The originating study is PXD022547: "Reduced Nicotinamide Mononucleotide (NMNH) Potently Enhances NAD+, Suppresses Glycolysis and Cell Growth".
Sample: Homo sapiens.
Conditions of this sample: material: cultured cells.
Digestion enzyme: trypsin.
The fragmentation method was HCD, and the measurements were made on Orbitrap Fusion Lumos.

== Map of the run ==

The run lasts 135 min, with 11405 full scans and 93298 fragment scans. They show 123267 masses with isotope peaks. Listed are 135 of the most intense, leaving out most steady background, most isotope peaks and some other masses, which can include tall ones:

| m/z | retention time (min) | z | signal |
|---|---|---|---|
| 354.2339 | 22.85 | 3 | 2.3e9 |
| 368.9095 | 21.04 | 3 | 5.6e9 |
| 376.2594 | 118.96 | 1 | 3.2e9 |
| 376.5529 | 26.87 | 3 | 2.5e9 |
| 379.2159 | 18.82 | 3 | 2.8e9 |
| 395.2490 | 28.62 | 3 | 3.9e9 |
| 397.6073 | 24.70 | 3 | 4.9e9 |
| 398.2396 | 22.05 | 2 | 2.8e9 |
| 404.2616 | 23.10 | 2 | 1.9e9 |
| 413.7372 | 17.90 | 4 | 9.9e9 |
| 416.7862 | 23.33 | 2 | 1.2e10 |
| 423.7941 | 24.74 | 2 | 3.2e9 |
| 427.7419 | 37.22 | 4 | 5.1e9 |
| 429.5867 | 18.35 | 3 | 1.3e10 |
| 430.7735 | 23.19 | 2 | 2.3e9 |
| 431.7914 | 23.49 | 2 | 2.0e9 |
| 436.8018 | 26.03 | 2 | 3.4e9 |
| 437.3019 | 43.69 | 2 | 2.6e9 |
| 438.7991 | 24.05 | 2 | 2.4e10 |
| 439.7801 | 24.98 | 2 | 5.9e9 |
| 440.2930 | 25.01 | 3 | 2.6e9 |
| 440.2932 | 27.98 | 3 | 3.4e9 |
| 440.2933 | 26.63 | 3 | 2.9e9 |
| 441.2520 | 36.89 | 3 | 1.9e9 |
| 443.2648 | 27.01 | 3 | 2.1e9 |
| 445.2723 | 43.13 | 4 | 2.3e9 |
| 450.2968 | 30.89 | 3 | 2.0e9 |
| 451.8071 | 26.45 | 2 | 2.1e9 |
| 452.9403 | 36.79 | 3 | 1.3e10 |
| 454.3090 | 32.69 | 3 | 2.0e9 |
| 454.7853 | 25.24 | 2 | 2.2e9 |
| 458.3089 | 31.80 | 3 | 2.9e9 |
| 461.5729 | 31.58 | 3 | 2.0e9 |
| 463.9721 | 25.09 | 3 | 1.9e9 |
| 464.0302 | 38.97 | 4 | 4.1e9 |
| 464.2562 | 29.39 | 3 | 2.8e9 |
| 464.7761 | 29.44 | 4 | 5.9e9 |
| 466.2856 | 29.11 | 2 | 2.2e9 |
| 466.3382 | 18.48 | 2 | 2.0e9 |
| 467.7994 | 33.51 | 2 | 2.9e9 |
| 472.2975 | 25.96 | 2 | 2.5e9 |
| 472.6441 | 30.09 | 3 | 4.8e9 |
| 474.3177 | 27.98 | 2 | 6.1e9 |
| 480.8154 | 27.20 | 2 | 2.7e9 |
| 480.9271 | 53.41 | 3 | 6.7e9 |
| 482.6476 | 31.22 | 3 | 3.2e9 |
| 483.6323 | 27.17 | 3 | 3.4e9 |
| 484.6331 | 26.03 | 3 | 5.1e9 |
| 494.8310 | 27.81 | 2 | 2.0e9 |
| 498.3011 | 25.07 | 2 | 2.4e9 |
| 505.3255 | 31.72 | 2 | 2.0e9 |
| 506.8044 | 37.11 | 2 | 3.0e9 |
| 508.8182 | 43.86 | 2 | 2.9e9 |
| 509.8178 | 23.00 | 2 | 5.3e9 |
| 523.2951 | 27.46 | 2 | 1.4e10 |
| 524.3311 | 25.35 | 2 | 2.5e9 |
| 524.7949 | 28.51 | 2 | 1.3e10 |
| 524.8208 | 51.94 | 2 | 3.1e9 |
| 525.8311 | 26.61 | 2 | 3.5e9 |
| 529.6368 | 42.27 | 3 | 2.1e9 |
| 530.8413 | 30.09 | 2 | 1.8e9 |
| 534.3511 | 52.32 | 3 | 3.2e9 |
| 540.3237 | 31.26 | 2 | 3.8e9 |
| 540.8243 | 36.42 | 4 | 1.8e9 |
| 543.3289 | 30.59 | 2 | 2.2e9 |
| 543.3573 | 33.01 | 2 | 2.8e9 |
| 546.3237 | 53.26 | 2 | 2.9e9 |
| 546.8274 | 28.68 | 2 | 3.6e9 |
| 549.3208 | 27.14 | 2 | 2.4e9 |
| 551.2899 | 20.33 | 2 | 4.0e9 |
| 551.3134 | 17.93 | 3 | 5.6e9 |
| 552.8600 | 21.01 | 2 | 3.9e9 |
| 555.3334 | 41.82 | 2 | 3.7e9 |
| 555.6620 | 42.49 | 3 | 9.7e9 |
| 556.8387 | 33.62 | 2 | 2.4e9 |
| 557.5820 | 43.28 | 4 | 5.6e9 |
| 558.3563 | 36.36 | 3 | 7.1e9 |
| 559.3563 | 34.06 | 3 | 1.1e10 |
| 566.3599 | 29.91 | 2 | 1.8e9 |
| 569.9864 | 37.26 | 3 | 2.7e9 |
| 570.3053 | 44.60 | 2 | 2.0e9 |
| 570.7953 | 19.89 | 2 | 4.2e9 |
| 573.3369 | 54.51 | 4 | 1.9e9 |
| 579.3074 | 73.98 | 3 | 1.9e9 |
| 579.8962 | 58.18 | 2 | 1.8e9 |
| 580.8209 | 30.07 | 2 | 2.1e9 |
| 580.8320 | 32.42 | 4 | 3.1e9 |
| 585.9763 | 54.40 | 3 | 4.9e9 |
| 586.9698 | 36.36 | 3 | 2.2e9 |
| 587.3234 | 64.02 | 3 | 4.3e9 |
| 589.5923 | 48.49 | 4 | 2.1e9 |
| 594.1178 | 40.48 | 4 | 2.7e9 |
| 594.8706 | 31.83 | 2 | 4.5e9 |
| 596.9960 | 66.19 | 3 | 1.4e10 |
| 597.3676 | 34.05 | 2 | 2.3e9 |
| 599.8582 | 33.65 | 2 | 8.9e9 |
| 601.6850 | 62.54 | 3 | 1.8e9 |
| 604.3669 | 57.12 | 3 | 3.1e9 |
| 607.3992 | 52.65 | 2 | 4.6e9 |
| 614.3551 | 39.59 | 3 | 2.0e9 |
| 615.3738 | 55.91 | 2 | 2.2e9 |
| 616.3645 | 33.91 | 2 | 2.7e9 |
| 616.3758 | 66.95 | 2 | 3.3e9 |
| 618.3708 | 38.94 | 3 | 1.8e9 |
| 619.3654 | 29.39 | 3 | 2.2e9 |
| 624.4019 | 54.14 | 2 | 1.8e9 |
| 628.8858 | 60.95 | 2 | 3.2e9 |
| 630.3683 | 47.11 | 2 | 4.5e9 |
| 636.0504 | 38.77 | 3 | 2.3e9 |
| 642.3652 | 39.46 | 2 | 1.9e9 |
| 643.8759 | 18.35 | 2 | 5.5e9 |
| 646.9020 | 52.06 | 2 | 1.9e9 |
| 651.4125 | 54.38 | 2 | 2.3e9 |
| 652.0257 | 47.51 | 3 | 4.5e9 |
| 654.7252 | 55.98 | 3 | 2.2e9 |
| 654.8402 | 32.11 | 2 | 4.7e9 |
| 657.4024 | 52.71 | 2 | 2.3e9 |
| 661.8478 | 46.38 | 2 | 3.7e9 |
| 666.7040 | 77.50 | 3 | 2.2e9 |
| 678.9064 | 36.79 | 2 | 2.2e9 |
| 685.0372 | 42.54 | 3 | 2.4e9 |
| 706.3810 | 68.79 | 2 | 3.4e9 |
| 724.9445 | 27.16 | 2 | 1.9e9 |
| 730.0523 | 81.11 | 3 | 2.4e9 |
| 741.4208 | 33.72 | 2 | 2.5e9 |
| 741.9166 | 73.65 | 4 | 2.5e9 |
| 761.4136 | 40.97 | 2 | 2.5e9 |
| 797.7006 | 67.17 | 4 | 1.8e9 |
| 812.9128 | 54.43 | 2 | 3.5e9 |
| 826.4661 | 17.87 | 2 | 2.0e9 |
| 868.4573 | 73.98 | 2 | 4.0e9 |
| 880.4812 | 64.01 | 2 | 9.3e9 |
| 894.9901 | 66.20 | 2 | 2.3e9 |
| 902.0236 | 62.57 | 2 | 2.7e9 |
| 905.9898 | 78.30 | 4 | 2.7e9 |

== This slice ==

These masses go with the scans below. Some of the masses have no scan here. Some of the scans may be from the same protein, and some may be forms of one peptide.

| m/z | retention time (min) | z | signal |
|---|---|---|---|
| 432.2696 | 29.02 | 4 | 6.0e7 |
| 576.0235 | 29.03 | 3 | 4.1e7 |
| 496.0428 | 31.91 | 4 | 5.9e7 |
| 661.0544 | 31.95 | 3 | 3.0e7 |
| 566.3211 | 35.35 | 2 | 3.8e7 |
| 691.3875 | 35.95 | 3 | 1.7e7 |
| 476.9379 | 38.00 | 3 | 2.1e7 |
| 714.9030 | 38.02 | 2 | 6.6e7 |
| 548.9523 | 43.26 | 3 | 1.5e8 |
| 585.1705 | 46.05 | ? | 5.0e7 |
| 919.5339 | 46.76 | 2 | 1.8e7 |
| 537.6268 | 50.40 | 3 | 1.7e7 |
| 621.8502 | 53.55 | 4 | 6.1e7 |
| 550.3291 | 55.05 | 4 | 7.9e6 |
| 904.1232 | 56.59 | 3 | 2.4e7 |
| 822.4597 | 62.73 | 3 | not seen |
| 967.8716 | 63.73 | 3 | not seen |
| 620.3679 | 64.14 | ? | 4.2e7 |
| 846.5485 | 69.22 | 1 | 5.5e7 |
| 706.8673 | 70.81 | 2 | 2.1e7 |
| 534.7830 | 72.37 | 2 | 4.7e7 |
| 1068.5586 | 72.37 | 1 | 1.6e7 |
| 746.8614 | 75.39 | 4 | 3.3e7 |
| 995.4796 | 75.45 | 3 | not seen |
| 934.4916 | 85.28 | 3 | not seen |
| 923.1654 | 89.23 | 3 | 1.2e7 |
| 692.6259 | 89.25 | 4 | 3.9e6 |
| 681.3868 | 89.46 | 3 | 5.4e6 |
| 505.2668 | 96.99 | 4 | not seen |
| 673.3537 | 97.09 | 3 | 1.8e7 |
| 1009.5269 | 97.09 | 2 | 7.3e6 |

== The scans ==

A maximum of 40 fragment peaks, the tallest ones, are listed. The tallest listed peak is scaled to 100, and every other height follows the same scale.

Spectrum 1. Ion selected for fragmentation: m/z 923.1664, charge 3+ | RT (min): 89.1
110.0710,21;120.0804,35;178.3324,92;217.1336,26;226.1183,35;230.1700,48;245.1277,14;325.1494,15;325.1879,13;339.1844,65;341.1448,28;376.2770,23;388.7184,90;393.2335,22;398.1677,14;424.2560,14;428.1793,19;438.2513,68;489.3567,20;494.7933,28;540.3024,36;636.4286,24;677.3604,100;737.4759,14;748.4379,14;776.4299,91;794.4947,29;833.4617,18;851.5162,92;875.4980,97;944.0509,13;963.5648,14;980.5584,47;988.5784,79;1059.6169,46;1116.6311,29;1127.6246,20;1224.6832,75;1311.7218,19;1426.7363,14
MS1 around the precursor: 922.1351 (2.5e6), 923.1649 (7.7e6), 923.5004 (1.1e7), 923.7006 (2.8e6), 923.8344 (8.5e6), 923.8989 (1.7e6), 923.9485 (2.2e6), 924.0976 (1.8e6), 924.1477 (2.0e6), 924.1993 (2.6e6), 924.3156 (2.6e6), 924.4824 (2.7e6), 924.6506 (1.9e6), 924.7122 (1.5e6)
Matched peaks: 677.36 (b3); 875.50 (b5); 851.52 (y6); 776.43 (b4); 388.72 (b4²⁺); 988.58 (b6); 1224.68 (y9); 438.25 (b5²⁺); 339.18 (b3²⁺); 230.17 (whole tag); 980.56 (y7); 1059.62 (b7); 540.30 (b2); 226.12 (internal PQ); 120.08 (F immonium); 1116.63 (b8); 794.49 (y5); 341.14 (internal PQD); 494.79 (b6²⁺); 217.13 (internal PF-CO); 636.43 (y3); 393.23 (b1); 110.07 (H immonium); 1127.62 (y8); 489.36 (y2); 1311.72 (y10); 428.18 (internal PQDS); 1426.74 (y11); 737.48 (y4); 245.13 (internal PF); 398.17 (internal GPQD); 748.44 (a4)
Top candidate: (tmt)-YFHVVIAGPQDSPFEGGTFK(tmt)L
Estimated confidence: 0.99
Protein: Ubiquitin-conjugating enzyme E2 N (UBE2N, P61088)

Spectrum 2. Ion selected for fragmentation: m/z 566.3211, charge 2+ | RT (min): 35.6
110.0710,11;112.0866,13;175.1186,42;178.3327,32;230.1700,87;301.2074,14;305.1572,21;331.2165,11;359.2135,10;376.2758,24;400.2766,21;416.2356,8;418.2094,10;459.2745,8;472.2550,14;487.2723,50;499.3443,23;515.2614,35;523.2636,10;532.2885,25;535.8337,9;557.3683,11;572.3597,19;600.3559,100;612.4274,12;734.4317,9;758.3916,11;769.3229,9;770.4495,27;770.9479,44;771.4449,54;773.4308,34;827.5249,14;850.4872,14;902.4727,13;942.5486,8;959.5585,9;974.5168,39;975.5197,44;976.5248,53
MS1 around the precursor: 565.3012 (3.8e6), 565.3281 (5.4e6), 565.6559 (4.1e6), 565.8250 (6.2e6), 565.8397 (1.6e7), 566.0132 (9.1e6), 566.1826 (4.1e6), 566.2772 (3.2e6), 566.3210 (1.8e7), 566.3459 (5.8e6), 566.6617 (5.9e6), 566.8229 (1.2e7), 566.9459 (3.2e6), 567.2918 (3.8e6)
Matched peaks: 600.36 (b4); 230.17 (whole tag); 487.27 (b3); 175.12 (y1); 515.26 (y4-NH3); 773.43 (y7); 532.29 (y4); 572.36 (a4); 112.09 (R-NH3 immonium); 331.22 (a1); 418.21 (y3-NH3); 359.21 (b1); 459.27 (a3); 416.24 (b2)
Top candidate: (tmt)-EGALPPYR
Estimated confidence: 0.98
Protein: General transcription factor 3C polypeptide 5 (GTF3C5, Q9Y5Q8)

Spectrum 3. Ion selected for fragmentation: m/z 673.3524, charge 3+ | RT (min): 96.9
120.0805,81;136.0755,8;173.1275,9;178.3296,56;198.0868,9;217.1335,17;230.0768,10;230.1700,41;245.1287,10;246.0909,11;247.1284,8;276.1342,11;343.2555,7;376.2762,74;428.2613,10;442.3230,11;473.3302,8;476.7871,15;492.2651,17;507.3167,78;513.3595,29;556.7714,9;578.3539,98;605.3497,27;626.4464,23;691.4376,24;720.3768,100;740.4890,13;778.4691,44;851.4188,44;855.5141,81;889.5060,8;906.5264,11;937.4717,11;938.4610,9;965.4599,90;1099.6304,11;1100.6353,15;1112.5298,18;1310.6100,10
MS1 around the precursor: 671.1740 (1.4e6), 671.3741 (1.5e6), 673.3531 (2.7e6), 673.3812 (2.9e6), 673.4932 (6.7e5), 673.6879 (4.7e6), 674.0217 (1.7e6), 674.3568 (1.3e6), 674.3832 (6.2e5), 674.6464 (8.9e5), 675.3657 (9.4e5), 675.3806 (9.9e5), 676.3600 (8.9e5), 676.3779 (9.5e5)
Matched peaks: 720.38 (b4); 578.35 (y3); 965.46 (b6); 120.08 (F immonium); 507.32 (y2); 376.28 (y1); 851.42 (b5); 778.47 (y5); 230.17 (whole tag); 605.35 (b3); 691.44 (y4); 1112.53 (b7); 492.27 (b2); 276.13 (internal FQ); 906.53 (y6); 246.09 (internal MN); 937.47 (a6); 889.51 (y6-NH3)
Top candidate: (tmt)-DFLDMNFQSLAMK(tmt)
Estimated confidence: 0.99
Protein: RelA-associated inhibitor (PPP1R13L, Q8WUF5)

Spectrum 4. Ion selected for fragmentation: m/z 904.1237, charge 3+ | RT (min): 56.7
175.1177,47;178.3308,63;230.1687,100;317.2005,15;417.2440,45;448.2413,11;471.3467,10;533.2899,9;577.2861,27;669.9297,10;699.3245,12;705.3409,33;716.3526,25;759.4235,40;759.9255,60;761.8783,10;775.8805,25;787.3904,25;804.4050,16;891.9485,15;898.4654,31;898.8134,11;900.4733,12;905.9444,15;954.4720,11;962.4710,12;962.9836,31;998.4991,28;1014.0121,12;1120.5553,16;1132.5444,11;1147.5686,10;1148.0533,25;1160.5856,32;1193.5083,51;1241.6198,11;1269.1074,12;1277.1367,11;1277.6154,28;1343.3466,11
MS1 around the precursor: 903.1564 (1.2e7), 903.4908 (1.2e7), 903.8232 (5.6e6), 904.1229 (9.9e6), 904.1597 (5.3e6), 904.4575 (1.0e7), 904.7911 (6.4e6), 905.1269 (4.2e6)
Matched peaks: 230.17 (whole tag); 759.93 (y11²⁺ isotope); 1193.51 (b9); 175.12 (y1); 417.24 (y3); 759.42 (y11²⁺); 705.34 (b4); 1160.59 (y10); 577.29 (b3); 787.39 (y7); 716.35 (y6); 775.88 (b10²⁺); 804.41 (b5); 905.94 (b12²⁺); 317.20 (b1); 699.32 (y6-NH3); 962.47 (b13²⁺); 900.47 (y8); 448.24 (b2); 1147.57 (b17²⁺)
Top candidate: (tmt)-SMEQVC(cam)GGDK(tmt)PYIAPSDLER
Estimated confidence: 0.99
Protein: Atlastin-2 (ATL2, Q8NHH9)

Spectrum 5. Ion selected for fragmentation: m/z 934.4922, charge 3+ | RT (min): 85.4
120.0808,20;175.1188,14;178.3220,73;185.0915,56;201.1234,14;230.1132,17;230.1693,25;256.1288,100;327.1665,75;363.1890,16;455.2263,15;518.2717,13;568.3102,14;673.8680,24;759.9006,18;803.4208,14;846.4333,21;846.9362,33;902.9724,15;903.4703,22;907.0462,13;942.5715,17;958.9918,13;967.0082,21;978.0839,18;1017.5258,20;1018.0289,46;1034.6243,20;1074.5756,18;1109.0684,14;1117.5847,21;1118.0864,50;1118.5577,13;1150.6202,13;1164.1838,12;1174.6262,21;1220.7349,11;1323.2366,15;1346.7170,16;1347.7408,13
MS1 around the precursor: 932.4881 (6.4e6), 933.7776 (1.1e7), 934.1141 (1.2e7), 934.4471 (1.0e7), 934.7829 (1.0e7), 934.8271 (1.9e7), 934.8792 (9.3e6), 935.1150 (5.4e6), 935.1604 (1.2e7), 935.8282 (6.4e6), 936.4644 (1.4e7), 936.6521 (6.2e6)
Matched peaks: 256.13 (b3); 327.17 (b4); 185.09 (b2); 1118.09 (y17²⁺ isotope); 1018.03 (y15²⁺ isotope); 846.94 (y12²⁺ isotope); 230.17 (whole tag); 673.87 (y8²⁺); 903.47 (y13²⁺ isotope); 846.43 (y12²⁺); 967.01 (y14²⁺); 1117.58 (y17²⁺); 1017.53 (y15²⁺); 230.11 (internal TQ); 1346.72 (y8); 902.97 (y13²⁺); 455.23 (b5); 568.31 (b6); 175.12 (y1); 1109.07 (y17-NH3²⁺); 201.12 (internal LS); 1150.62 (y6)
Top candidate: (ac)-AAAAQLSLTQLSSGNPVYEK(tmt)YYR
Estimated confidence: 0.99
Protein: Epidermal growth factor receptor substrate 15 (EPS15, P42566)

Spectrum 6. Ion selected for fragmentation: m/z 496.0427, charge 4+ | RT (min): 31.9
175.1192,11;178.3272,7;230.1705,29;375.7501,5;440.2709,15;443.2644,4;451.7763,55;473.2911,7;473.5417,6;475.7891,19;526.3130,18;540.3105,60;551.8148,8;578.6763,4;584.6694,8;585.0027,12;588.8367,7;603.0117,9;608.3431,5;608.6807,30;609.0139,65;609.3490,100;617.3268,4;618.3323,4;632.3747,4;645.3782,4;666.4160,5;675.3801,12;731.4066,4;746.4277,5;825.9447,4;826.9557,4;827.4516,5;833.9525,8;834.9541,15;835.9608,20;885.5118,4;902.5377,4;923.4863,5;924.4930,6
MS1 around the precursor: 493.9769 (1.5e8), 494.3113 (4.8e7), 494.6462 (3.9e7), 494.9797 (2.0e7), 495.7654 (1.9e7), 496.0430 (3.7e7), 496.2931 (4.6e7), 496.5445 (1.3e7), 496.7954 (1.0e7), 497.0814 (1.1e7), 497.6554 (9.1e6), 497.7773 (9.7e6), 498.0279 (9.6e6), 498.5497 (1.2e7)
Matched peaks: 540.31 (b5²⁺); 451.78 (y5²⁺); 230.17 (whole tag); 475.79 (b4²⁺); 440.27 (b3²⁺); 675.38 (y3-NH3); 175.12 (y1); 603.01 (b9³⁺); 551.81 (y7²⁺); 588.84 (b6²⁺); 375.75 (b2²⁺); 645.38 (b7²⁺); 902.54 (y5); 443.26 (y5-NH3²⁺); 885.51 (y5-NH3)
Top candidate: (tmt)-YK(tmt)EAEPLC(cam)K(tmt)R
Estimated confidence: 0.99
Protein: Kinesin light chain 1 (KLC1, Q07866) (or a close relative)

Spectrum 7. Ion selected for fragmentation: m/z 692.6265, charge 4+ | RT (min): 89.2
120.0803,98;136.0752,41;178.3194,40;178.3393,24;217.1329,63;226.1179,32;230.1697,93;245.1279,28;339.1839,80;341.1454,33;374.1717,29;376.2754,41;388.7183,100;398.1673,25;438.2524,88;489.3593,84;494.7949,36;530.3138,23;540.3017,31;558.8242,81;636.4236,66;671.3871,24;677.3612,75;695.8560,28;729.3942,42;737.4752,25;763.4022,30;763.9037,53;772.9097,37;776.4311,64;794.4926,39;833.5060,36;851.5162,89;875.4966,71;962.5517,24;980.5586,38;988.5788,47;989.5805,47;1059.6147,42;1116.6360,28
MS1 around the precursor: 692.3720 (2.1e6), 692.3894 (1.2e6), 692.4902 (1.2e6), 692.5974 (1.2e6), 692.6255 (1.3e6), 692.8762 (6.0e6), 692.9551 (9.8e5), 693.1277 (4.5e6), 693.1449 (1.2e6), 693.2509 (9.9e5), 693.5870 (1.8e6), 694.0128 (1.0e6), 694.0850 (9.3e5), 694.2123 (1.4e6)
Same neutral mass as scan 1, in a different charge state and at about the same time. Shared peaks include scan 1's b7, b8, y2, y3, y4, y5, y6 and y7.
Matched peaks: 388.72 (b4²⁺); 120.08 (F immonium); 230.17 (whole tag); 851.52 (y6); 438.25 (b5²⁺); 489.36 (y2); 558.82 (b8²⁺); 339.18 (b3²⁺); 677.36 (b3); 875.50 (b5); 636.42 (y3); 776.43 (b4); 217.13 (internal PF-CO); 763.90 (b12-NH3²⁺); 989.58 (b6 isotope); 988.58 (b6); 1059.61 (b7); 136.08 (Y immonium); 794.49 (y5); 980.56 (y7); 833.51 (y6-H2O); 494.79 (b6²⁺); 341.15 (internal PQD); 226.12 (internal PQ); 540.30 (b2); 763.40 (b12-H2O²⁺); 374.17 (internal PFE); 245.13 (internal PF); 1116.64 (b8); 737.48 (y4); 398.17 (internal GPQD); 671.39 (b10²⁺); 962.55 (y7-H2O); 530.31 (b7²⁺)
Top candidate: (tmt)-YFHVVIAGPQDSPFEGGTFK(tmt)L
Estimated confidence: 0.99
Protein: Ubiquitin-conjugating enzyme E2 N (UBE2N, P61088)

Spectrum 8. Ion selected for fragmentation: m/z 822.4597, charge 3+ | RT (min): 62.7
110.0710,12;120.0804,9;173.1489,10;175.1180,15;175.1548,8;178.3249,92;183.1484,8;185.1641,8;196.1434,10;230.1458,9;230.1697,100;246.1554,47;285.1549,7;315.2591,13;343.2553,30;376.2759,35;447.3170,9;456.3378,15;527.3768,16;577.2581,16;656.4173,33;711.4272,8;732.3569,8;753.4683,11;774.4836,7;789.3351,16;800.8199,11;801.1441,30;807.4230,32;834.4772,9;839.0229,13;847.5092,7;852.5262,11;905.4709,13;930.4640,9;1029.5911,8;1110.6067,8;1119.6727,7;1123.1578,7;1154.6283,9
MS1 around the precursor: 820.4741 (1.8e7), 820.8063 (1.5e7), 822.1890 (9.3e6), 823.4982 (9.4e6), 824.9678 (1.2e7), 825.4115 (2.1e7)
Matched peaks: 230.17 (whole tag); 246.16 (y2); 656.42 (b4); 807.42 (y13²⁺); 343.26 (b1); 577.26 (y5); 789.34 (y7); 527.38 (b3); 456.34 (b2); 175.12 (y1); 315.26 (a1); 839.02 (b12²⁺); 905.47 (y15²⁺); 753.47 (b5); 852.53 (b6); 1110.61 (b17²⁺)
Top candidate: (tmt)-LLAEPVPGIK(tmt)AEPDESN(deam)AR
Estimated confidence: 0.99
Protein: Ubiquitin-conjugating enzyme E2 N (UBE2N, P61088) (or a close relative)

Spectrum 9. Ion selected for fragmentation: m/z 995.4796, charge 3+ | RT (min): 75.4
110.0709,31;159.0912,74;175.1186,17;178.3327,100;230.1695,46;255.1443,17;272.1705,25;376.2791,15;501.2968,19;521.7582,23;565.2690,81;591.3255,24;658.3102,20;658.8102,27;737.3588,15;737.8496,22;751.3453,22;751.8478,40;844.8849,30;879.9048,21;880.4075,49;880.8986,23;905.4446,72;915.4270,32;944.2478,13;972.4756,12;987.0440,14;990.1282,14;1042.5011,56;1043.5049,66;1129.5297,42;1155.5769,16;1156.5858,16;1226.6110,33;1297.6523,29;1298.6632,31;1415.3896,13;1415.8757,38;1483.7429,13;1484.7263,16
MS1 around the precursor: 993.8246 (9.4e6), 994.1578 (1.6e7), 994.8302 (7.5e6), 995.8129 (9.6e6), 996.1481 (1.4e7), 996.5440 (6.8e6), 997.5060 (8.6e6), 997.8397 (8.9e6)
Matched peaks: 565.27 (b8²⁺); 159.09 (W immonium); 905.44 (y8); 1043.50 (y9 isotope); 1042.50 (y9); 230.17 (whole tag); 1129.53 (b8); 1226.61 (y11); 915.43 (b13²⁺); 1298.66 (y12 isotope); 110.07 (H immonium); 1297.65 (y12); 658.81 (b9²⁺ isotope); 272.17 (y2); 591.33 (y5); 521.76 (y9²⁺); 751.35 (b10²⁺); 879.90 (b12²⁺); 658.31 (b9²⁺); 501.30 (b2); 255.14 (y2-NH3); 175.12 (y1); 1156.59 (y10 isotope); 1155.58 (y10); 1483.74 (y13)
Top candidate: (tmt)-RDGPEETDWWWAALHGQEGYVPR
Estimated confidence: 0.99
Protein: RelA-associated inhibitor (PPP1R13L, Q8WUF5)

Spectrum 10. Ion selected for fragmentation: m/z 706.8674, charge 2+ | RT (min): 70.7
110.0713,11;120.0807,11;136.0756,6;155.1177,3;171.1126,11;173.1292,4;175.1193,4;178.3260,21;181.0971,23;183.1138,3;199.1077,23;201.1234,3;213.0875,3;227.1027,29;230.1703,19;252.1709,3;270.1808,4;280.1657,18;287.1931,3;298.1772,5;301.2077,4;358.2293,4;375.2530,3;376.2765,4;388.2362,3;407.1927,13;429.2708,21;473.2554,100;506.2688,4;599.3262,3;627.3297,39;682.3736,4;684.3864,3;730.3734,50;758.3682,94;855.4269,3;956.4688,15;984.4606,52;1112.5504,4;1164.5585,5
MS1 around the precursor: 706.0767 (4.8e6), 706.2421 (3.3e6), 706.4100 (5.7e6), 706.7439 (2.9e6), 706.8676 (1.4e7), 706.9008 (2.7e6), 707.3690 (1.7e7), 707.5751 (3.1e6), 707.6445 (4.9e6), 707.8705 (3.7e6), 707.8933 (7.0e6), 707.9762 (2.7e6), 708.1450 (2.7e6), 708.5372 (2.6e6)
Matched peaks: 473.26 (b3); 758.37 (b6); 984.46 (b8); 730.37 (a6); 627.33 (b5); 227.10 (internal PE); 181.10 (internal PT-H2O); 199.11 (internal PT); 429.27 (y4); 230.17 (whole tag); 280.17 (internal PTV-H2O); 956.47 (a8); 171.11 (internal PT-CO); 298.18 (internal PTV); 1164.56 (b10-H2O); 358.23 (b2); 173.13 (internal TV-CO); 201.12 (internal TV); 855.43 (b7); 213.09 (internal DP); 183.11 (internal TV-H2O); 287.19 (b1)
Top candidate: (tmt)-GADPGMPEPTVL
Estimated confidence: 0.99
Protein: Mitochondrial import receptor subunit TOM7 homolog (TOMM7, Q9P0U1)

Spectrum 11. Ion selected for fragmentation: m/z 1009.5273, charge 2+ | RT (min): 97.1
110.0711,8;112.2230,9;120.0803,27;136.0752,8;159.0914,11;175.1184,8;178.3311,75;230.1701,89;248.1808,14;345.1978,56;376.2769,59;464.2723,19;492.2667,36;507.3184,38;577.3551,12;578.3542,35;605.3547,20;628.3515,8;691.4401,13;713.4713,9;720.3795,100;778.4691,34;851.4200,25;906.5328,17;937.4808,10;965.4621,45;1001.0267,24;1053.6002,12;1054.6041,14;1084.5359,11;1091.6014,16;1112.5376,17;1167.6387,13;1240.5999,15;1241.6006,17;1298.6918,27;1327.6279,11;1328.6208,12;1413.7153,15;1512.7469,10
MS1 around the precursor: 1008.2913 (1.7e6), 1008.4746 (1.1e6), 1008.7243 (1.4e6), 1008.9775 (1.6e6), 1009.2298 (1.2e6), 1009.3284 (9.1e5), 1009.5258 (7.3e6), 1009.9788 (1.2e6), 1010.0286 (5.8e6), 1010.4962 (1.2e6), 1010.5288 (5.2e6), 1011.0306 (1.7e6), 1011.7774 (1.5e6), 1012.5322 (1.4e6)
Same neutral mass as scan 3, in a different charge state and at about the same time. Shared peaks include scan 3's b6, b7, y1, y2, y3, y4, y5 and y6.
Matched peaks: 720.38 (b4); 230.17 (whole tag); 376.28 (y1); 345.20 (b1); 965.46 (b6); 507.32 (y2); 492.27 (b2); 578.35 (y3); 778.47 (y5); 120.08 (F immonium); 1298.69 (y9); 851.42 (b5); 1001.03 (p-NH3²⁺); 605.35 (b3); 464.27 (a2); 1112.54 (b7); 1241.60 (b8 isotope); 906.53 (y6); 1413.72 (y10); 1240.60 (b8); 1054.60 (y7 isotope); 1167.64 (y8); 691.44 (y4); 577.36 (a3); 1328.62 (b9 isotope); 1053.60 (y7); 1327.63 (b9); 1084.54 (a7)
Top candidate: (tmt)-DFLDMNFQSLAMK(tmt)
Estimated confidence: 0.99
Protein: RelA-associated inhibitor (PPP1R13L, Q8WUF5)

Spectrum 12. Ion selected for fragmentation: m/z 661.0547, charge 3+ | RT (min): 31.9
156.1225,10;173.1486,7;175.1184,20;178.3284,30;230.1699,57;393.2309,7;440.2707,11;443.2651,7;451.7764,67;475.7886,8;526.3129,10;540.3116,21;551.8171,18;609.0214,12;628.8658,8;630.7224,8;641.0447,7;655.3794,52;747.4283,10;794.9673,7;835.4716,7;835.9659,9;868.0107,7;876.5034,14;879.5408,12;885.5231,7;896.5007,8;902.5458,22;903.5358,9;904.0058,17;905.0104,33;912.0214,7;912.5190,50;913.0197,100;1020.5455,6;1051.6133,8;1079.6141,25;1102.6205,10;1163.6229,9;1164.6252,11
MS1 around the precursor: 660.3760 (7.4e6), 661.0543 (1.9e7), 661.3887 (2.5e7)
The same neutral mass as scan 6, in a different charge state and at about the same time. The peaks in common include that scan's b3²⁺, b4²⁺, b5²⁺, y1, y5, y5²⁺ and y7²⁺.
Matched peaks: 451.78 (y5²⁺); 230.17 (whole tag); 655.38 (p-NH3³⁺); 1079.61 (b5); 902.55 (y5); 540.31 (b5²⁺); 175.12 (y1); 551.82 (y7²⁺); 879.54 (b3); 440.27 (b3²⁺); 1102.62 (y7); 1051.61 (a5); 475.79 (b4²⁺); 393.23 (b1); 885.52 (y5-NH3); 794.97 (y9²⁺); 443.27 (y5-NH3²⁺)
Top candidate: (tmt)-YK(tmt)EAEPLC(cam)K(tmt)R
Estimated confidence: 0.99
Protein: Kinesin light chain 1 (KLC1, Q07866) (or a close relative)

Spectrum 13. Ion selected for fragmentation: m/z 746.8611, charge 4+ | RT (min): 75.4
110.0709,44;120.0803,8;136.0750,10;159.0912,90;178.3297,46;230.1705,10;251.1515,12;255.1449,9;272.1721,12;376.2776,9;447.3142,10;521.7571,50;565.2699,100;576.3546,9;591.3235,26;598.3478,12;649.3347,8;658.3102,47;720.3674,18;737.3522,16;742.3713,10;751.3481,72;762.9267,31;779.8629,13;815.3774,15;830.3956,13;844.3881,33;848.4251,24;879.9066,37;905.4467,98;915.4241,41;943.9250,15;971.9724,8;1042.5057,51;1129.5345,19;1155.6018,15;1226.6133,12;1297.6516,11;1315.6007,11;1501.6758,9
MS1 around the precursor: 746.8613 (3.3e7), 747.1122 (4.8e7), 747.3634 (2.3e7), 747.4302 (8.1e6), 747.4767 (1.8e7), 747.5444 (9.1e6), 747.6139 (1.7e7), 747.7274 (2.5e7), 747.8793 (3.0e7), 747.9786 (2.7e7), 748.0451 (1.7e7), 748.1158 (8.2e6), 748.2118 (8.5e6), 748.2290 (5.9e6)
Same neutral mass as scan 9, at another charge and at about the same time. Recurring here: that scan's b12²⁺, b13²⁺, y2, y5, y8, y9, y9²⁺ and y12.
Matched peaks: 565.27 (b8²⁺); 905.45 (y8); 159.09 (W immonium); 751.35 (b10²⁺); 1042.51 (y9); 521.76 (y9²⁺); 658.31 (b9²⁺); 110.07 (H immonium); 915.42 (b13²⁺); 879.91 (b12²⁺); 844.39 (b11²⁺); 591.32 (y5); 848.43 (y7); 1129.53 (b8); 720.37 (y6); 272.17 (y2); 251.15 (b2²⁺); 1297.65 (y12); 1315.60 (b9); 136.08 (Y immonium); 230.17 (whole tag); 742.37 (y13²⁺); 255.14 (y2-NH3); 1501.68 (b10); 649.33 (y12²⁺); 971.97 (b14²⁺)
Top candidate: (tmt)-RDGPEETDWWWAALHGQEGYVPR
Estimated confidence: 0.99
Protein: RelA-associated inhibitor (PPP1R13L, Q8WUF5)

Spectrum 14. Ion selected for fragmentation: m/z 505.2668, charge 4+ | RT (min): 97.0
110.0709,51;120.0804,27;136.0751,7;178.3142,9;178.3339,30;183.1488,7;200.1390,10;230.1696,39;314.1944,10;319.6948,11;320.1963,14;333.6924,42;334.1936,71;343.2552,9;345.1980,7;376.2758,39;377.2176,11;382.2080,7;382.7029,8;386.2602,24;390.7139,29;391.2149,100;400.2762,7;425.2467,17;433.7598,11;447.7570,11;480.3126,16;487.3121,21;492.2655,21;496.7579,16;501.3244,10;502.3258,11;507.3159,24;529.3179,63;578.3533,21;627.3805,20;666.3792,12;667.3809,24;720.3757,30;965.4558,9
Same neutral mass as scan 11, at another charge and at about the same time. The peaks in common include scan 11's b1, b2, b4, b6, y1, y2 and y3.
Matched peaks: 376.28 (y1); 230.17 (whole tag); 720.38 (b4); 120.08 (F immonium); 507.32 (y2); 492.27 (b2); 578.35 (y3); 965.46 (b6); 345.20 (b1)
Top candidate: (tmt)-DFLDMNFQSLAMK(tmt)
Estimated confidence: 0.99
Protein: RelA-associated inhibitor (PPP1R13L, Q8WUF5)

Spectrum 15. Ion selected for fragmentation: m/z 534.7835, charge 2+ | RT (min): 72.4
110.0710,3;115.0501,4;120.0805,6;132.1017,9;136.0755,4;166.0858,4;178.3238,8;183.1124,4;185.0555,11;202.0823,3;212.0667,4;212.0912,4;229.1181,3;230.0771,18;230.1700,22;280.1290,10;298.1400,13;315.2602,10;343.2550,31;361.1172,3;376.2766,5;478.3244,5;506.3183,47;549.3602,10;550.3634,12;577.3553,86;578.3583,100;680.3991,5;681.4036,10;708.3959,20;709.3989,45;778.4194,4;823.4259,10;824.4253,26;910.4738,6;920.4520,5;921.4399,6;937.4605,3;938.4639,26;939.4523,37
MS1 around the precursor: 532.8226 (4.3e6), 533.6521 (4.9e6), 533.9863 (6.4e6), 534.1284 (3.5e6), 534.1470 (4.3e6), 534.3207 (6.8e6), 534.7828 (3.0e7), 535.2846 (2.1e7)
Matched peaks: 577.36 (b3); 506.32 (b2); 343.26 (b1); 230.17 (whole tag); 708.40 (b4); 549.36 (a3); 823.43 (b5); 315.26 (a1); 132.10 (y1); 680.40 (a4); 478.32 (a2); 136.08 (Y immonium); 361.12 (internal MN(deam)N); 229.12 (y2-NH3); 937.46 (b6)
Top candidate: (tmt)-LYAMN(deam)NI
Estimated confidence: 0.90
Runners-up: (tmt)-LYAMNN(deam)I (prob. 0.10)
Protein: Ubiquitin-conjugating enzyme E2 N (UBE2N, P61088)

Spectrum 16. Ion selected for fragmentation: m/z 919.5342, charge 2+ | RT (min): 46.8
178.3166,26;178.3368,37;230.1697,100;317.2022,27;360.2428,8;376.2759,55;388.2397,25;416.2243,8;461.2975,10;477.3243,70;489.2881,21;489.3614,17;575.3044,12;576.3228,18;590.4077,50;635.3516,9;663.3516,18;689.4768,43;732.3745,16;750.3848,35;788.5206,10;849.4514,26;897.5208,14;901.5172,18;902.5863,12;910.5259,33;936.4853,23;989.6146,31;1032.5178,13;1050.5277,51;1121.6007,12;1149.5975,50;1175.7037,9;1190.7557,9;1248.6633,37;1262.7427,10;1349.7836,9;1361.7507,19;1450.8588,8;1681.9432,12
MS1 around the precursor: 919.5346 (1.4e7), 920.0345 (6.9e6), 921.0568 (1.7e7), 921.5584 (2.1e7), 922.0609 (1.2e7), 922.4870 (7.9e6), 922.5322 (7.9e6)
Matched peaks: 230.17 (whole tag); 477.32 (y2); 376.28 (y1); 1050.53 (b9); 590.41 (y3); 1149.60 (b10); 689.48 (y4); 1248.66 (b11); 750.38 (b6); 910.53 (p-H2O²⁺); 989.61 (y7); 317.20 (b1); 849.45 (b7); 388.24 (b2); 936.49 (b8); 489.29 (b3); 1361.75 (b12); 576.32 (b4); 663.35 (b5); 732.37 (b6-H2O); 1032.52 (b9-H2O); 1121.60 (a10); 902.59 (y6); 461.30 (a3); 1262.74 (y10); 1349.78 (y11); 360.24 (a2)
Top candidate: (tmt)-SATSSSVSNVVITK(tmt)
Estimated confidence: 0.99
Protein: Epidermal growth factor receptor substrate 15 (EPS15, P42566)

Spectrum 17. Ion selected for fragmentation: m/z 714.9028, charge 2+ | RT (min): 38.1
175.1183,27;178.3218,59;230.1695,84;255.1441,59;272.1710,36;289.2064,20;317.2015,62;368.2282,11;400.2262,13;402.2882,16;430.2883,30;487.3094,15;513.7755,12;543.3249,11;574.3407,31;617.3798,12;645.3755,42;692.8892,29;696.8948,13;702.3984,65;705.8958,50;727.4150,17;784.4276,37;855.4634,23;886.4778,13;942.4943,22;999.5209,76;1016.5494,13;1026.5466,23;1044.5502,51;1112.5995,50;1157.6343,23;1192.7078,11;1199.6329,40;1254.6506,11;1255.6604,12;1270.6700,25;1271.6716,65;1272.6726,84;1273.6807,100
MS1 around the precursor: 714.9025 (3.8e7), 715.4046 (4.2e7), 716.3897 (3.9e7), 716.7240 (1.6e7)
Matched peaks: 230.17 (whole tag); 999.52 (y11); 702.40 (b6); 317.20 (b1); 255.14 (y2-NH3); 1044.55 (b10); 705.90 (p-H2O²⁺); 1112.60 (y12); 645.38 (b5); 784.43 (y8); 272.17 (y2); 574.34 (b4); 430.29 (b2); 175.12 (y1); 1157.63 (b11); 1026.55 (b10-H2O); 855.46 (y9); 942.49 (y10); 289.21 (a1); 727.42 (y7); 402.29 (a2); 487.31 (b3); 886.48 (b8); 1016.55 (a10); 617.38 (a5); 543.32 (y5); 368.23 (y3-NH3)
Top candidate: (tmt)-SLGSAGPSGTLPR
Estimated confidence: 0.99
Protein: RelA-associated inhibitor (PPP1R13L, Q8WUF5)

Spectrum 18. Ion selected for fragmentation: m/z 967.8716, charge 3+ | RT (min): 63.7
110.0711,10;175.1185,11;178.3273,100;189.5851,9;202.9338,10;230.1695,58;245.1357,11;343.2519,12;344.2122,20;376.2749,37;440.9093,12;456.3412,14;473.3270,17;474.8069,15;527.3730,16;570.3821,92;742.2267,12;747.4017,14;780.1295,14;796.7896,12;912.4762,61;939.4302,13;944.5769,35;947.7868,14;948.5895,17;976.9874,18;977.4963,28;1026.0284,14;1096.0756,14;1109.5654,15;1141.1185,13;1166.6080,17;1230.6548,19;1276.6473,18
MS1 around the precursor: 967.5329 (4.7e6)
Matched peaks: 570.38 (y3); 912.48 (b12²⁺); 230.17 (whole tag); 376.27 (y1); 977.50 (b13²⁺ isotope); 344.21 (b1); 976.99 (b13²⁺); 473.33 (y2); 474.81 (y7²⁺); 1109.57 (b16²⁺)
Top candidate: (tmt)-NVFEETSVK(tmt)SEDEPPALPPK(tmt) as its M+1 isotope
Estimated confidence: 0.80
Runners-up: none of these (prob. 0.20)
Protein: Epidermal growth factor receptor substrate 15 (EPS15, P42566), if the peptide is right

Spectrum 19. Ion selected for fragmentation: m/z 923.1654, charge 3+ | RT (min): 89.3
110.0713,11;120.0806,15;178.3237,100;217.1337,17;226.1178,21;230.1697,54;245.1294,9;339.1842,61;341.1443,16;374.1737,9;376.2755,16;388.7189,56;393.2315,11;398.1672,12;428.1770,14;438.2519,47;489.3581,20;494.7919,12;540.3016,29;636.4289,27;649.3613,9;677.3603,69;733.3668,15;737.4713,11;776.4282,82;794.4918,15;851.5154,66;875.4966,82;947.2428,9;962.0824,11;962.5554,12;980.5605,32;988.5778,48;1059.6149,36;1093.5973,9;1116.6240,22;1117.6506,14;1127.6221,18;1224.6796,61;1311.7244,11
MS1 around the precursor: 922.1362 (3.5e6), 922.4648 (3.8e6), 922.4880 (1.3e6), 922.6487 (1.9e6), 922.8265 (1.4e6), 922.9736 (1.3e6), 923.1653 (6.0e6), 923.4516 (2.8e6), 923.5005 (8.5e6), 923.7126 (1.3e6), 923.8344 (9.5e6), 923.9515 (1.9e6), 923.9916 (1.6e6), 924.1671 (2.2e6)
The same neutral mass as scan 7, at another charge and at about the same time. Shared peaks include that scan's b7, b8, y2, y3, y4, y5, y6 and y7.
Matched peaks: 776.43 (b4); 875.50 (b5); 677.36 (b3); 851.52 (y6); 339.18 (b3²⁺); 1224.68 (y9); 388.72 (b4²⁺); 230.17 (whole tag); 988.58 (b6); 438.25 (b5²⁺); 1059.61 (b7); 980.56 (y7); 540.30 (b2); 636.43 (y3); 1116.62 (b8); 226.12 (internal PQ); 489.36 (y2); 1127.62 (y8); 217.13 (internal PF-CO); 341.14 (internal PQD); 794.49 (y5); 120.08 (F immonium); 428.18 (internal PQDS); 494.79 (b6²⁺); 398.17 (internal GPQD); 962.56 (y7-H2O); 1311.72 (y10); 110.07 (H immonium); 393.23 (b1); 737.47 (y4); 245.13 (internal PF); 649.36 (a3)
Top candidate: (tmt)-YFHVVIAGPQDSPFEGGTFK(tmt)L
Estimated confidence: 0.99
Protein: Ubiquitin-conjugating enzyme E2 N (UBE2N, P61088)

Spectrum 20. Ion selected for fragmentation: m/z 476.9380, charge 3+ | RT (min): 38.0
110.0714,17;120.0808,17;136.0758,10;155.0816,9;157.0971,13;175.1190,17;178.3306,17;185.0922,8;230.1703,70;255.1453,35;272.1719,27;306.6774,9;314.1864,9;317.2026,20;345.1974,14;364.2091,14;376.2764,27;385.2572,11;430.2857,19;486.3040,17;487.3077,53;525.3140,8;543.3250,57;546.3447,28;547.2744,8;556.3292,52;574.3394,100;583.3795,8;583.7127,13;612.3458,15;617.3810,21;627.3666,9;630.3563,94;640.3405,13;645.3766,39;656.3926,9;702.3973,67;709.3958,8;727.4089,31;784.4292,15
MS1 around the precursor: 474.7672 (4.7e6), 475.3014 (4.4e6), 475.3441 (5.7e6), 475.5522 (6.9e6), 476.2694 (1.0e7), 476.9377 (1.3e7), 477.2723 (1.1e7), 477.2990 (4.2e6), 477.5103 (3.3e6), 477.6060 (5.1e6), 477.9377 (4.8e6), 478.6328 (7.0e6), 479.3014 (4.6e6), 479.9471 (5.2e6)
Same neutral mass as scan 17, at another charge and at about the same time. Shared peaks include scan 17's b4, b5, b6, y1, y2, y5, y7 and y8.
Matched peaks: 574.34 (b4); 630.36 (y6); 230.17 (whole tag); 702.40 (b6); 543.33 (y5); 487.31 (b3); 556.33 (b4-H2O); 645.38 (b5); 255.15 (y2-NH3); 727.41 (y7); 546.34 (a4); 272.17 (y2); 617.38 (a5); 317.20 (b1); 430.29 (b2); 486.30 (y4); 175.12 (y1); 612.35 (y6-H2O); 784.43 (y8); 364.21 (y7²⁺); 157.10 (internal PS-CO); 385.26 (y3); 155.08 (internal GP); 627.37 (b5-H2O); 306.68 (y6-H2O²⁺); 525.31 (y5-H2O); 185.09 (internal PS); 709.40 (y7-H2O)
Top candidate: (tmt)-SLGSAGPSGTLPR
Estimated confidence: 0.99
Protein: RelA-associated inhibitor (PPP1R13L, Q8WUF5)

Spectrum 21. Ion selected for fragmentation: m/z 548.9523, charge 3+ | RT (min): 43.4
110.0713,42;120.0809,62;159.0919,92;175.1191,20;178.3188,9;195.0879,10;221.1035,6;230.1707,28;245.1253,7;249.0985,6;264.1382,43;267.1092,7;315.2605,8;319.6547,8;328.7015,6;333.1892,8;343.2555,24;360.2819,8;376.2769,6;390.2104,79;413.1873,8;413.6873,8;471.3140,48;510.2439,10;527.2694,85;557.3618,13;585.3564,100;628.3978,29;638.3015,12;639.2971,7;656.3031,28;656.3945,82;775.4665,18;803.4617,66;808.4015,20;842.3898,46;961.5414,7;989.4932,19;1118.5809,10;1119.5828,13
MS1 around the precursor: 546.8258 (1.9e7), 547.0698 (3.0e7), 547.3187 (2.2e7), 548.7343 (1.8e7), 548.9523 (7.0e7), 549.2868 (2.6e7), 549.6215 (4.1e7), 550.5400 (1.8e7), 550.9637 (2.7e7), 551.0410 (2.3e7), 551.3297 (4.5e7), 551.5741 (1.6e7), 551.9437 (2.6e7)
Matched peaks: 585.36 (b3); 159.09 (W immonium); 527.27 (y5); 656.39 (b4); 390.21 (y4); 803.46 (b5); 120.08 (F immonium); 471.31 (b2); 842.39 (y7); 264.14 (y5²⁺); 110.07 (H immonium); 628.40 (a4); 230.17 (whole tag); 343.26 (b1); 175.12 (y1); 775.47 (a5); 557.36 (a3); 1119.58 (b7 isotope); 638.30 (y6-H2O); 510.24 (y5-NH3); 195.09 (internal HG); 1118.58 (b7); 319.65 (y6-H2O²⁺); 413.69 (y7-NH3²⁺ isotope); 315.26 (a1); 333.19 (y3); 413.19 (y7-NH3²⁺); 245.13 (y2-NH3); 267.11 (internal EH); 249.10 (internal EH-H2O)
Top candidate: (tmt)-LQNAFWEHGASR
Estimated confidence: 0.99
Protein: RelA-associated inhibitor (PPP1R13L, Q8WUF5)

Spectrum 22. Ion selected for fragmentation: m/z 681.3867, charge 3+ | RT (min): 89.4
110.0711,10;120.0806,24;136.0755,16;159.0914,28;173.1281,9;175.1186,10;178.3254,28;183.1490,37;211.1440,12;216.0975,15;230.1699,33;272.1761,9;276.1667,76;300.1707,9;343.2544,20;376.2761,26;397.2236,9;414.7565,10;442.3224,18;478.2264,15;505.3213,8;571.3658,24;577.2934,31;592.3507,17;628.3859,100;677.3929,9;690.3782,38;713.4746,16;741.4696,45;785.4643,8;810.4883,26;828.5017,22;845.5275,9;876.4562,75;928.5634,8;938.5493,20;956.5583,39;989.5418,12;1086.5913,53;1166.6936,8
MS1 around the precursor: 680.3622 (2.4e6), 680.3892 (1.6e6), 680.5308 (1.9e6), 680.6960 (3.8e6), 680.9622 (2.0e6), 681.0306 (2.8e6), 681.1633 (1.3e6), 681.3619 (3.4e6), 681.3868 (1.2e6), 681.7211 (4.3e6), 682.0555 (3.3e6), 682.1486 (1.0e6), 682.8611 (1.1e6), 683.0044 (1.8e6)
Matched peaks: 628.39 (b4); 276.17 (y2); 876.46 (y7); 1086.59 (y9); 741.47 (b5); 956.56 (b7); 690.38 (y6); 183.15 (internal PI-CO); 230.17 (whole tag); 577.29 (y5); 159.09 (W immonium); 810.49 (b6-H2O); 571.37 (b3); 828.50 (b6); 938.55 (b7-H2O); 343.25 (b1); 442.32 (b2); 713.47 (a5); 478.23 (y4); 216.10 (internal SQ); 211.14 (internal PI); 989.54 (y8); 175.12 (y1); 272.18 (internal IW-CO); 397.22 (internal PIW); 300.17 (internal IW); 928.56 (a7); 1166.69 (b9)
Top candidate: (tmt)-IVEGISQPIWLVSDTR
Estimated confidence: 0.99
Protein: Phosphomevalonate kinase (PMVK, Q15126)

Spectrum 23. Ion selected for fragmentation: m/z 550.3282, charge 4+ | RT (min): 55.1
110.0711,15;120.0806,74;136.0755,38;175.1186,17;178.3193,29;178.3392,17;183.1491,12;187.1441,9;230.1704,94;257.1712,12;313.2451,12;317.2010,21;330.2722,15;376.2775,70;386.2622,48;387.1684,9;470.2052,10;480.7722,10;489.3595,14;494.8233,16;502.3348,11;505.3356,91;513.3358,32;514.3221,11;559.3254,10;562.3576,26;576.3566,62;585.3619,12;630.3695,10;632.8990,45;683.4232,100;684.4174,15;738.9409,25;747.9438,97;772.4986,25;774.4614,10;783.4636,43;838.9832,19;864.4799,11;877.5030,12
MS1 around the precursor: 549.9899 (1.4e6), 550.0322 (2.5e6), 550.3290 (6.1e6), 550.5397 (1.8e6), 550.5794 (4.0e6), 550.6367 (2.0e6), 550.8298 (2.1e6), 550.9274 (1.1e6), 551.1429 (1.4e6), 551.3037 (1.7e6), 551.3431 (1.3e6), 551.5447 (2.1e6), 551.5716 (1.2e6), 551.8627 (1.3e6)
Matched peaks: 683.42 (y9²⁺); 747.94 (y10²⁺); 230.17 (whole tag); 505.34 (b2); 120.08 (F immonium); 576.36 (y7²⁺); 632.90 (y8²⁺); 783.46 (y11²⁺); 136.08 (Y immonium); 738.94 (y10-H2O²⁺); 317.20 (b3²⁺); 838.98 (y12-NH3²⁺); 175.12 (y1); 494.82 (y6²⁺); 684.42 (y13³⁺); 502.33 (y4); 774.46 (y11-H2O²⁺)
Top candidate: FK(tmt)QAETLYK(tmt)EILTR
Estimated confidence: 0.99
Protein: Kinesin light chain 1 (KLC1, Q07866)

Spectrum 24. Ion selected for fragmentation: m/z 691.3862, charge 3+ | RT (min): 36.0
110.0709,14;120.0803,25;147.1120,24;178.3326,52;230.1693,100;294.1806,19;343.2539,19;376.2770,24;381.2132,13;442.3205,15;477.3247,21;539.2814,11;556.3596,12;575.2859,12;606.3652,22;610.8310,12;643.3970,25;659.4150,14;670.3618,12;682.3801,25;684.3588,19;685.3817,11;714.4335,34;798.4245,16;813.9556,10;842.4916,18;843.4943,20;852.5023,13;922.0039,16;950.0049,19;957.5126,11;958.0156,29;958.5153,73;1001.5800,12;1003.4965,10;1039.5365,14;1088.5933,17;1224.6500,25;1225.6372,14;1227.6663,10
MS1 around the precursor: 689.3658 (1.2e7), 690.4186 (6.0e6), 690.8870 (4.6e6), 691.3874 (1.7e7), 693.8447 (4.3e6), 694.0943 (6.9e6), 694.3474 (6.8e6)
Matched peaks: 230.17 (whole tag); 120.08 (F immonium); 376.28 (y1); 606.37 (y3); 477.32 (y2); 684.36 (b8²⁺); 798.42 (b10²⁺); 852.50 (y5); 610.83 (b7²⁺); 575.29 (b3); 685.38 (p-H2O³⁺); 813.96 (y10²⁺)
Top candidate: (tmt)-SEENSSK(tmt)FVETK(tmt)
Estimated confidence: 0.99
Protein: tRNA-uridine aminocarboxypropyltransferase 1 (DTWD1, Q8N5C7)

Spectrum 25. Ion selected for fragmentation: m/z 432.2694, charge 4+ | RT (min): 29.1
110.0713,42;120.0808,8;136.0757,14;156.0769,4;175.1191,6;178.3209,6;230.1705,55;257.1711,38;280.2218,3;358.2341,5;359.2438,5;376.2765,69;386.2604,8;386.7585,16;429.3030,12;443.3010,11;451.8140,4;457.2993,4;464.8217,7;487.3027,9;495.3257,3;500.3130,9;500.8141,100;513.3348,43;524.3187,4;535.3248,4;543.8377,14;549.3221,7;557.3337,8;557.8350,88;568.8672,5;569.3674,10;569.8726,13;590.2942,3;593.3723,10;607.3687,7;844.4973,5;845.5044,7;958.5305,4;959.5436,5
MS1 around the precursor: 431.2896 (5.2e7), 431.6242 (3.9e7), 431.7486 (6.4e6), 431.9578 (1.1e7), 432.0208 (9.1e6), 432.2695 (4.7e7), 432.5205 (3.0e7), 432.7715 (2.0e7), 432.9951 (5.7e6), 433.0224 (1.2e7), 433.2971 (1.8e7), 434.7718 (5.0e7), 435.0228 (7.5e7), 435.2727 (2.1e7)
Matched peaks: 500.81 (b5²⁺); 557.84 (b6²⁺); 376.28 (y1); 230.17 (whole tag); 513.33 (y2); 110.07 (H immonium); 257.17 (y2²⁺); 386.76 (b3²⁺); 443.30 (b4²⁺); 549.32 (b6-NH3²⁺); 607.37 (b7²⁺); 495.33 (y2-H2O)
Top candidate: (tmt)-K(tmt)QGLDNVHK(tmt)
Estimated confidence: 0.99
Protein: Kinesin light chain 1 (KLC1, Q07866)

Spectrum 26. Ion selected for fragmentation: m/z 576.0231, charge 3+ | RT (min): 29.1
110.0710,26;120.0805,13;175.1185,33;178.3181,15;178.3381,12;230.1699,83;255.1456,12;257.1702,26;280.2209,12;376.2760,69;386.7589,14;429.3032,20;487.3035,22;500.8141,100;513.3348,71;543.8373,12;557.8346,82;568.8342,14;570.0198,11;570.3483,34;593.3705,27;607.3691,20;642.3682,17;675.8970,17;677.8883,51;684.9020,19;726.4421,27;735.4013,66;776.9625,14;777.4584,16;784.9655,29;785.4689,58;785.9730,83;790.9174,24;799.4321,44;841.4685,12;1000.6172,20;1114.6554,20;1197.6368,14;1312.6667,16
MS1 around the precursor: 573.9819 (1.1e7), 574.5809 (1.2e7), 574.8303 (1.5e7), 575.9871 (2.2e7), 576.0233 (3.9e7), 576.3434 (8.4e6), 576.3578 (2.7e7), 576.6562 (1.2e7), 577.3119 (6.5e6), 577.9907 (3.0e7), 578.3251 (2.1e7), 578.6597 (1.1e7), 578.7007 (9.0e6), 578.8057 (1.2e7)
The same neutral mass as scan 25, in a different charge state and at about the same time. Recurring here: that scan's b3²⁺, b5²⁺, b6²⁺, b7²⁺, y1, y2 and y2²⁺.
Matched peaks: 500.81 (b5²⁺); 230.17 (whole tag); 557.83 (b6²⁺); 513.33 (y2); 376.28 (y1); 570.35 (p-NH3³⁺); 726.44 (y4); 257.17 (y2²⁺); 110.07 (H immonium); 607.37 (b7²⁺); 1114.66 (b6); 1000.62 (b5); 675.90 (b8²⁺); 386.76 (b3²⁺); 841.47 (y5); 570.02 (p-H2O³⁺)
Top candidate: (tmt)-K(tmt)QGLDNVHK(tmt)
Estimated confidence: 0.99
Protein: Kinesin light chain 1 (KLC1, Q07866)

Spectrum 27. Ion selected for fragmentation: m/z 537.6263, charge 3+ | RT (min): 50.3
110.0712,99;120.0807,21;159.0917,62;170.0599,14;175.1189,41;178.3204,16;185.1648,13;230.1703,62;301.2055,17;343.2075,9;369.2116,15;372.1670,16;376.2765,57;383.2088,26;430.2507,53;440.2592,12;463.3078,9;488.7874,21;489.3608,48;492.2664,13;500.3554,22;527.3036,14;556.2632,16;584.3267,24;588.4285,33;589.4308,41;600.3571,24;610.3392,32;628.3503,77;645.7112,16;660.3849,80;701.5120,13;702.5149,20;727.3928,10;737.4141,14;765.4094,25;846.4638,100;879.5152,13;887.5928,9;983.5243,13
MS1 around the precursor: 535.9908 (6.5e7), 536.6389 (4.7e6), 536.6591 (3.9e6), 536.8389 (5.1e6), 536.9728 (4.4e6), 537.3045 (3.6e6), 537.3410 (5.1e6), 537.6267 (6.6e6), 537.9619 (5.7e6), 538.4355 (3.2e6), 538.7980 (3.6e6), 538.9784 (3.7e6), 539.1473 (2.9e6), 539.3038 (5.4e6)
Matched peaks: 846.46 (y6); 110.07 (H immonium); 660.38 (y5); 628.35 (b4); 159.09 (W immonium); 230.17 (whole tag); 430.25 (b2); 175.12 (y1); 610.34 (b4-H2O); 383.21 (b5²⁺); 765.41 (b5); 600.36 (a4); 500.36 (y4); 301.21 (b1); 556.26 (b7²⁺); 737.41 (a5); 527.30 (b3); 492.27 (y7²⁺); 983.52 (y7)
Top candidate: (tmt)-AEPTHWC(cam)LLVR
Estimated confidence: 0.99
Protein: Cleavage and polyadenylation specificity factor subunit 1 (CPSF1, Q10570)

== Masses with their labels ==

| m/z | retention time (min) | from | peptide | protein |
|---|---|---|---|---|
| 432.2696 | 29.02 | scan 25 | (tmt)-K(tmt)QGLDNVHK(tmt) | KLC1 |
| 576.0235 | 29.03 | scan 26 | (tmt)-K(tmt)QGLDNVHK(tmt) | KLC1 |
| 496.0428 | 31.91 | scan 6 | (tmt)-YK(tmt)EAEPLC(cam)K(tmt)R | KLC1 (or a close relative) |
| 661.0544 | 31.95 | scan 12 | (tmt)-YK(tmt)EAEPLC(cam)K(tmt)R | KLC1 (or a close relative) |
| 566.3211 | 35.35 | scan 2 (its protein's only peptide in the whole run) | (tmt)-EGALPPYR | GTF3C5 (rests on one peptide) |
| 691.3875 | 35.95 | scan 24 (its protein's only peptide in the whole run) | (tmt)-SEENSSK(tmt)FVETK(tmt) | DTWD1 (rests on one peptide) |
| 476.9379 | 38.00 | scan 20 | (tmt)-SLGSAGPSGTLPR | PPP1R13L |
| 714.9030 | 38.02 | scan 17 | (tmt)-SLGSAGPSGTLPR | PPP1R13L |
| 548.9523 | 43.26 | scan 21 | (tmt)-LQNAFWEHGASR | PPP1R13L |
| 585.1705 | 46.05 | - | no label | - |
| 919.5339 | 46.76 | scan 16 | (tmt)-SATSSSVSNVVITK(tmt) | EPS15 |
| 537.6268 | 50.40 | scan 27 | (tmt)-AEPTHWC(cam)LLVR | CPSF1 |
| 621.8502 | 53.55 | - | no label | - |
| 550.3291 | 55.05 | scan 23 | FK(tmt)QAETLYK(tmt)EILTR | KLC1 |
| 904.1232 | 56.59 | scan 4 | (tmt)-SMEQVC(cam)GGDK(tmt)PYIAPSDLER | ATL2 |
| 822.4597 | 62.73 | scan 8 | (tmt)-LLAEPVPGIK(tmt)AEPDESN(deam)AR | UBE2N (or a close relative) |
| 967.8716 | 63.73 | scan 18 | (tmt)-NVFEETSVK(tmt)SEDEPPALPPK(tmt) as its M+1 isotope (uncertain) | EPS15, if the peptide is right |
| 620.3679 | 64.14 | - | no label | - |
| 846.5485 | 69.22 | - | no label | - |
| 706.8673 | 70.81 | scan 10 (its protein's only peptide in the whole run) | (tmt)-GADPGMPEPTVL | TOMM7 (rests on one peptide) |
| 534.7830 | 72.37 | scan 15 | (tmt)-LYAMN(deam)NI (site uncertain) | UBE2N |
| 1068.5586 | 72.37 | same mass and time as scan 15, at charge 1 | (tmt)-LYAMN(deam)NI (site uncertain) | UBE2N |
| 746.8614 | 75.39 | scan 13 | (tmt)-RDGPEETDWWWAALHGQEGYVPR | PPP1R13L |
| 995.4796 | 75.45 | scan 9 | (tmt)-RDGPEETDWWWAALHGQEGYVPR | PPP1R13L |
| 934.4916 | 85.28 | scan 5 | (ac)-AAAAQLSLTQLSSGNPVYEK(tmt)YYR | EPS15 |
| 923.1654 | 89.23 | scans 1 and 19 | (tmt)-YFHVVIAGPQDSPFEGGTFK(tmt)L | UBE2N |
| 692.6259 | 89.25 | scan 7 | (tmt)-YFHVVIAGPQDSPFEGGTFK(tmt)L | UBE2N |
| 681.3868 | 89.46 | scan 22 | (tmt)-IVEGISQPIWLVSDTR | PMVK |
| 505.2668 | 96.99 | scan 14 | (tmt)-DFLDMNFQSLAMK(tmt) | PPP1R13L |
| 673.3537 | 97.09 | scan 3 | (tmt)-DFLDMNFQSLAMK(tmt) | PPP1R13L |
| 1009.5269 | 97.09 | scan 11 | (tmt)-DFLDMNFQSLAMK(tmt) | PPP1R13L |

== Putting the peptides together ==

- Scans 1, 7, 8, 15 and 19: 3 peptides of Ubiquitin-conjugating enzyme E2 N (UBE2N, P61088). These scans cover residues 15-54 and 146-152 of its 152 residues. 1 of the peptides could also come from a close relative.
- Scans 3, 9, 11, 13, 14, 17, 20 and 21: 4 peptides of RelA-associated inhibitor (PPP1R13L, Q8WUF5). These scans cover residues 11-23, 332-344, 378-389 and 790-812 of its 828 residues.
- Scans 5 and 16: 2 peptides of Epidermal growth factor receptor substrate 15 (EPS15, P42566). These scans cover residues 2-24 and 741-754 of its 896 residues. Scan 18 may belong here too.
- Scans 6, 12, 23, 25 and 26: 3 peptides of Kinesin light chain 1 (KLC1, Q07866). These scans cover residues 313-322, 397-410 and 495-503 of its 573 residues. 1 of the peptides could also come from a close relative.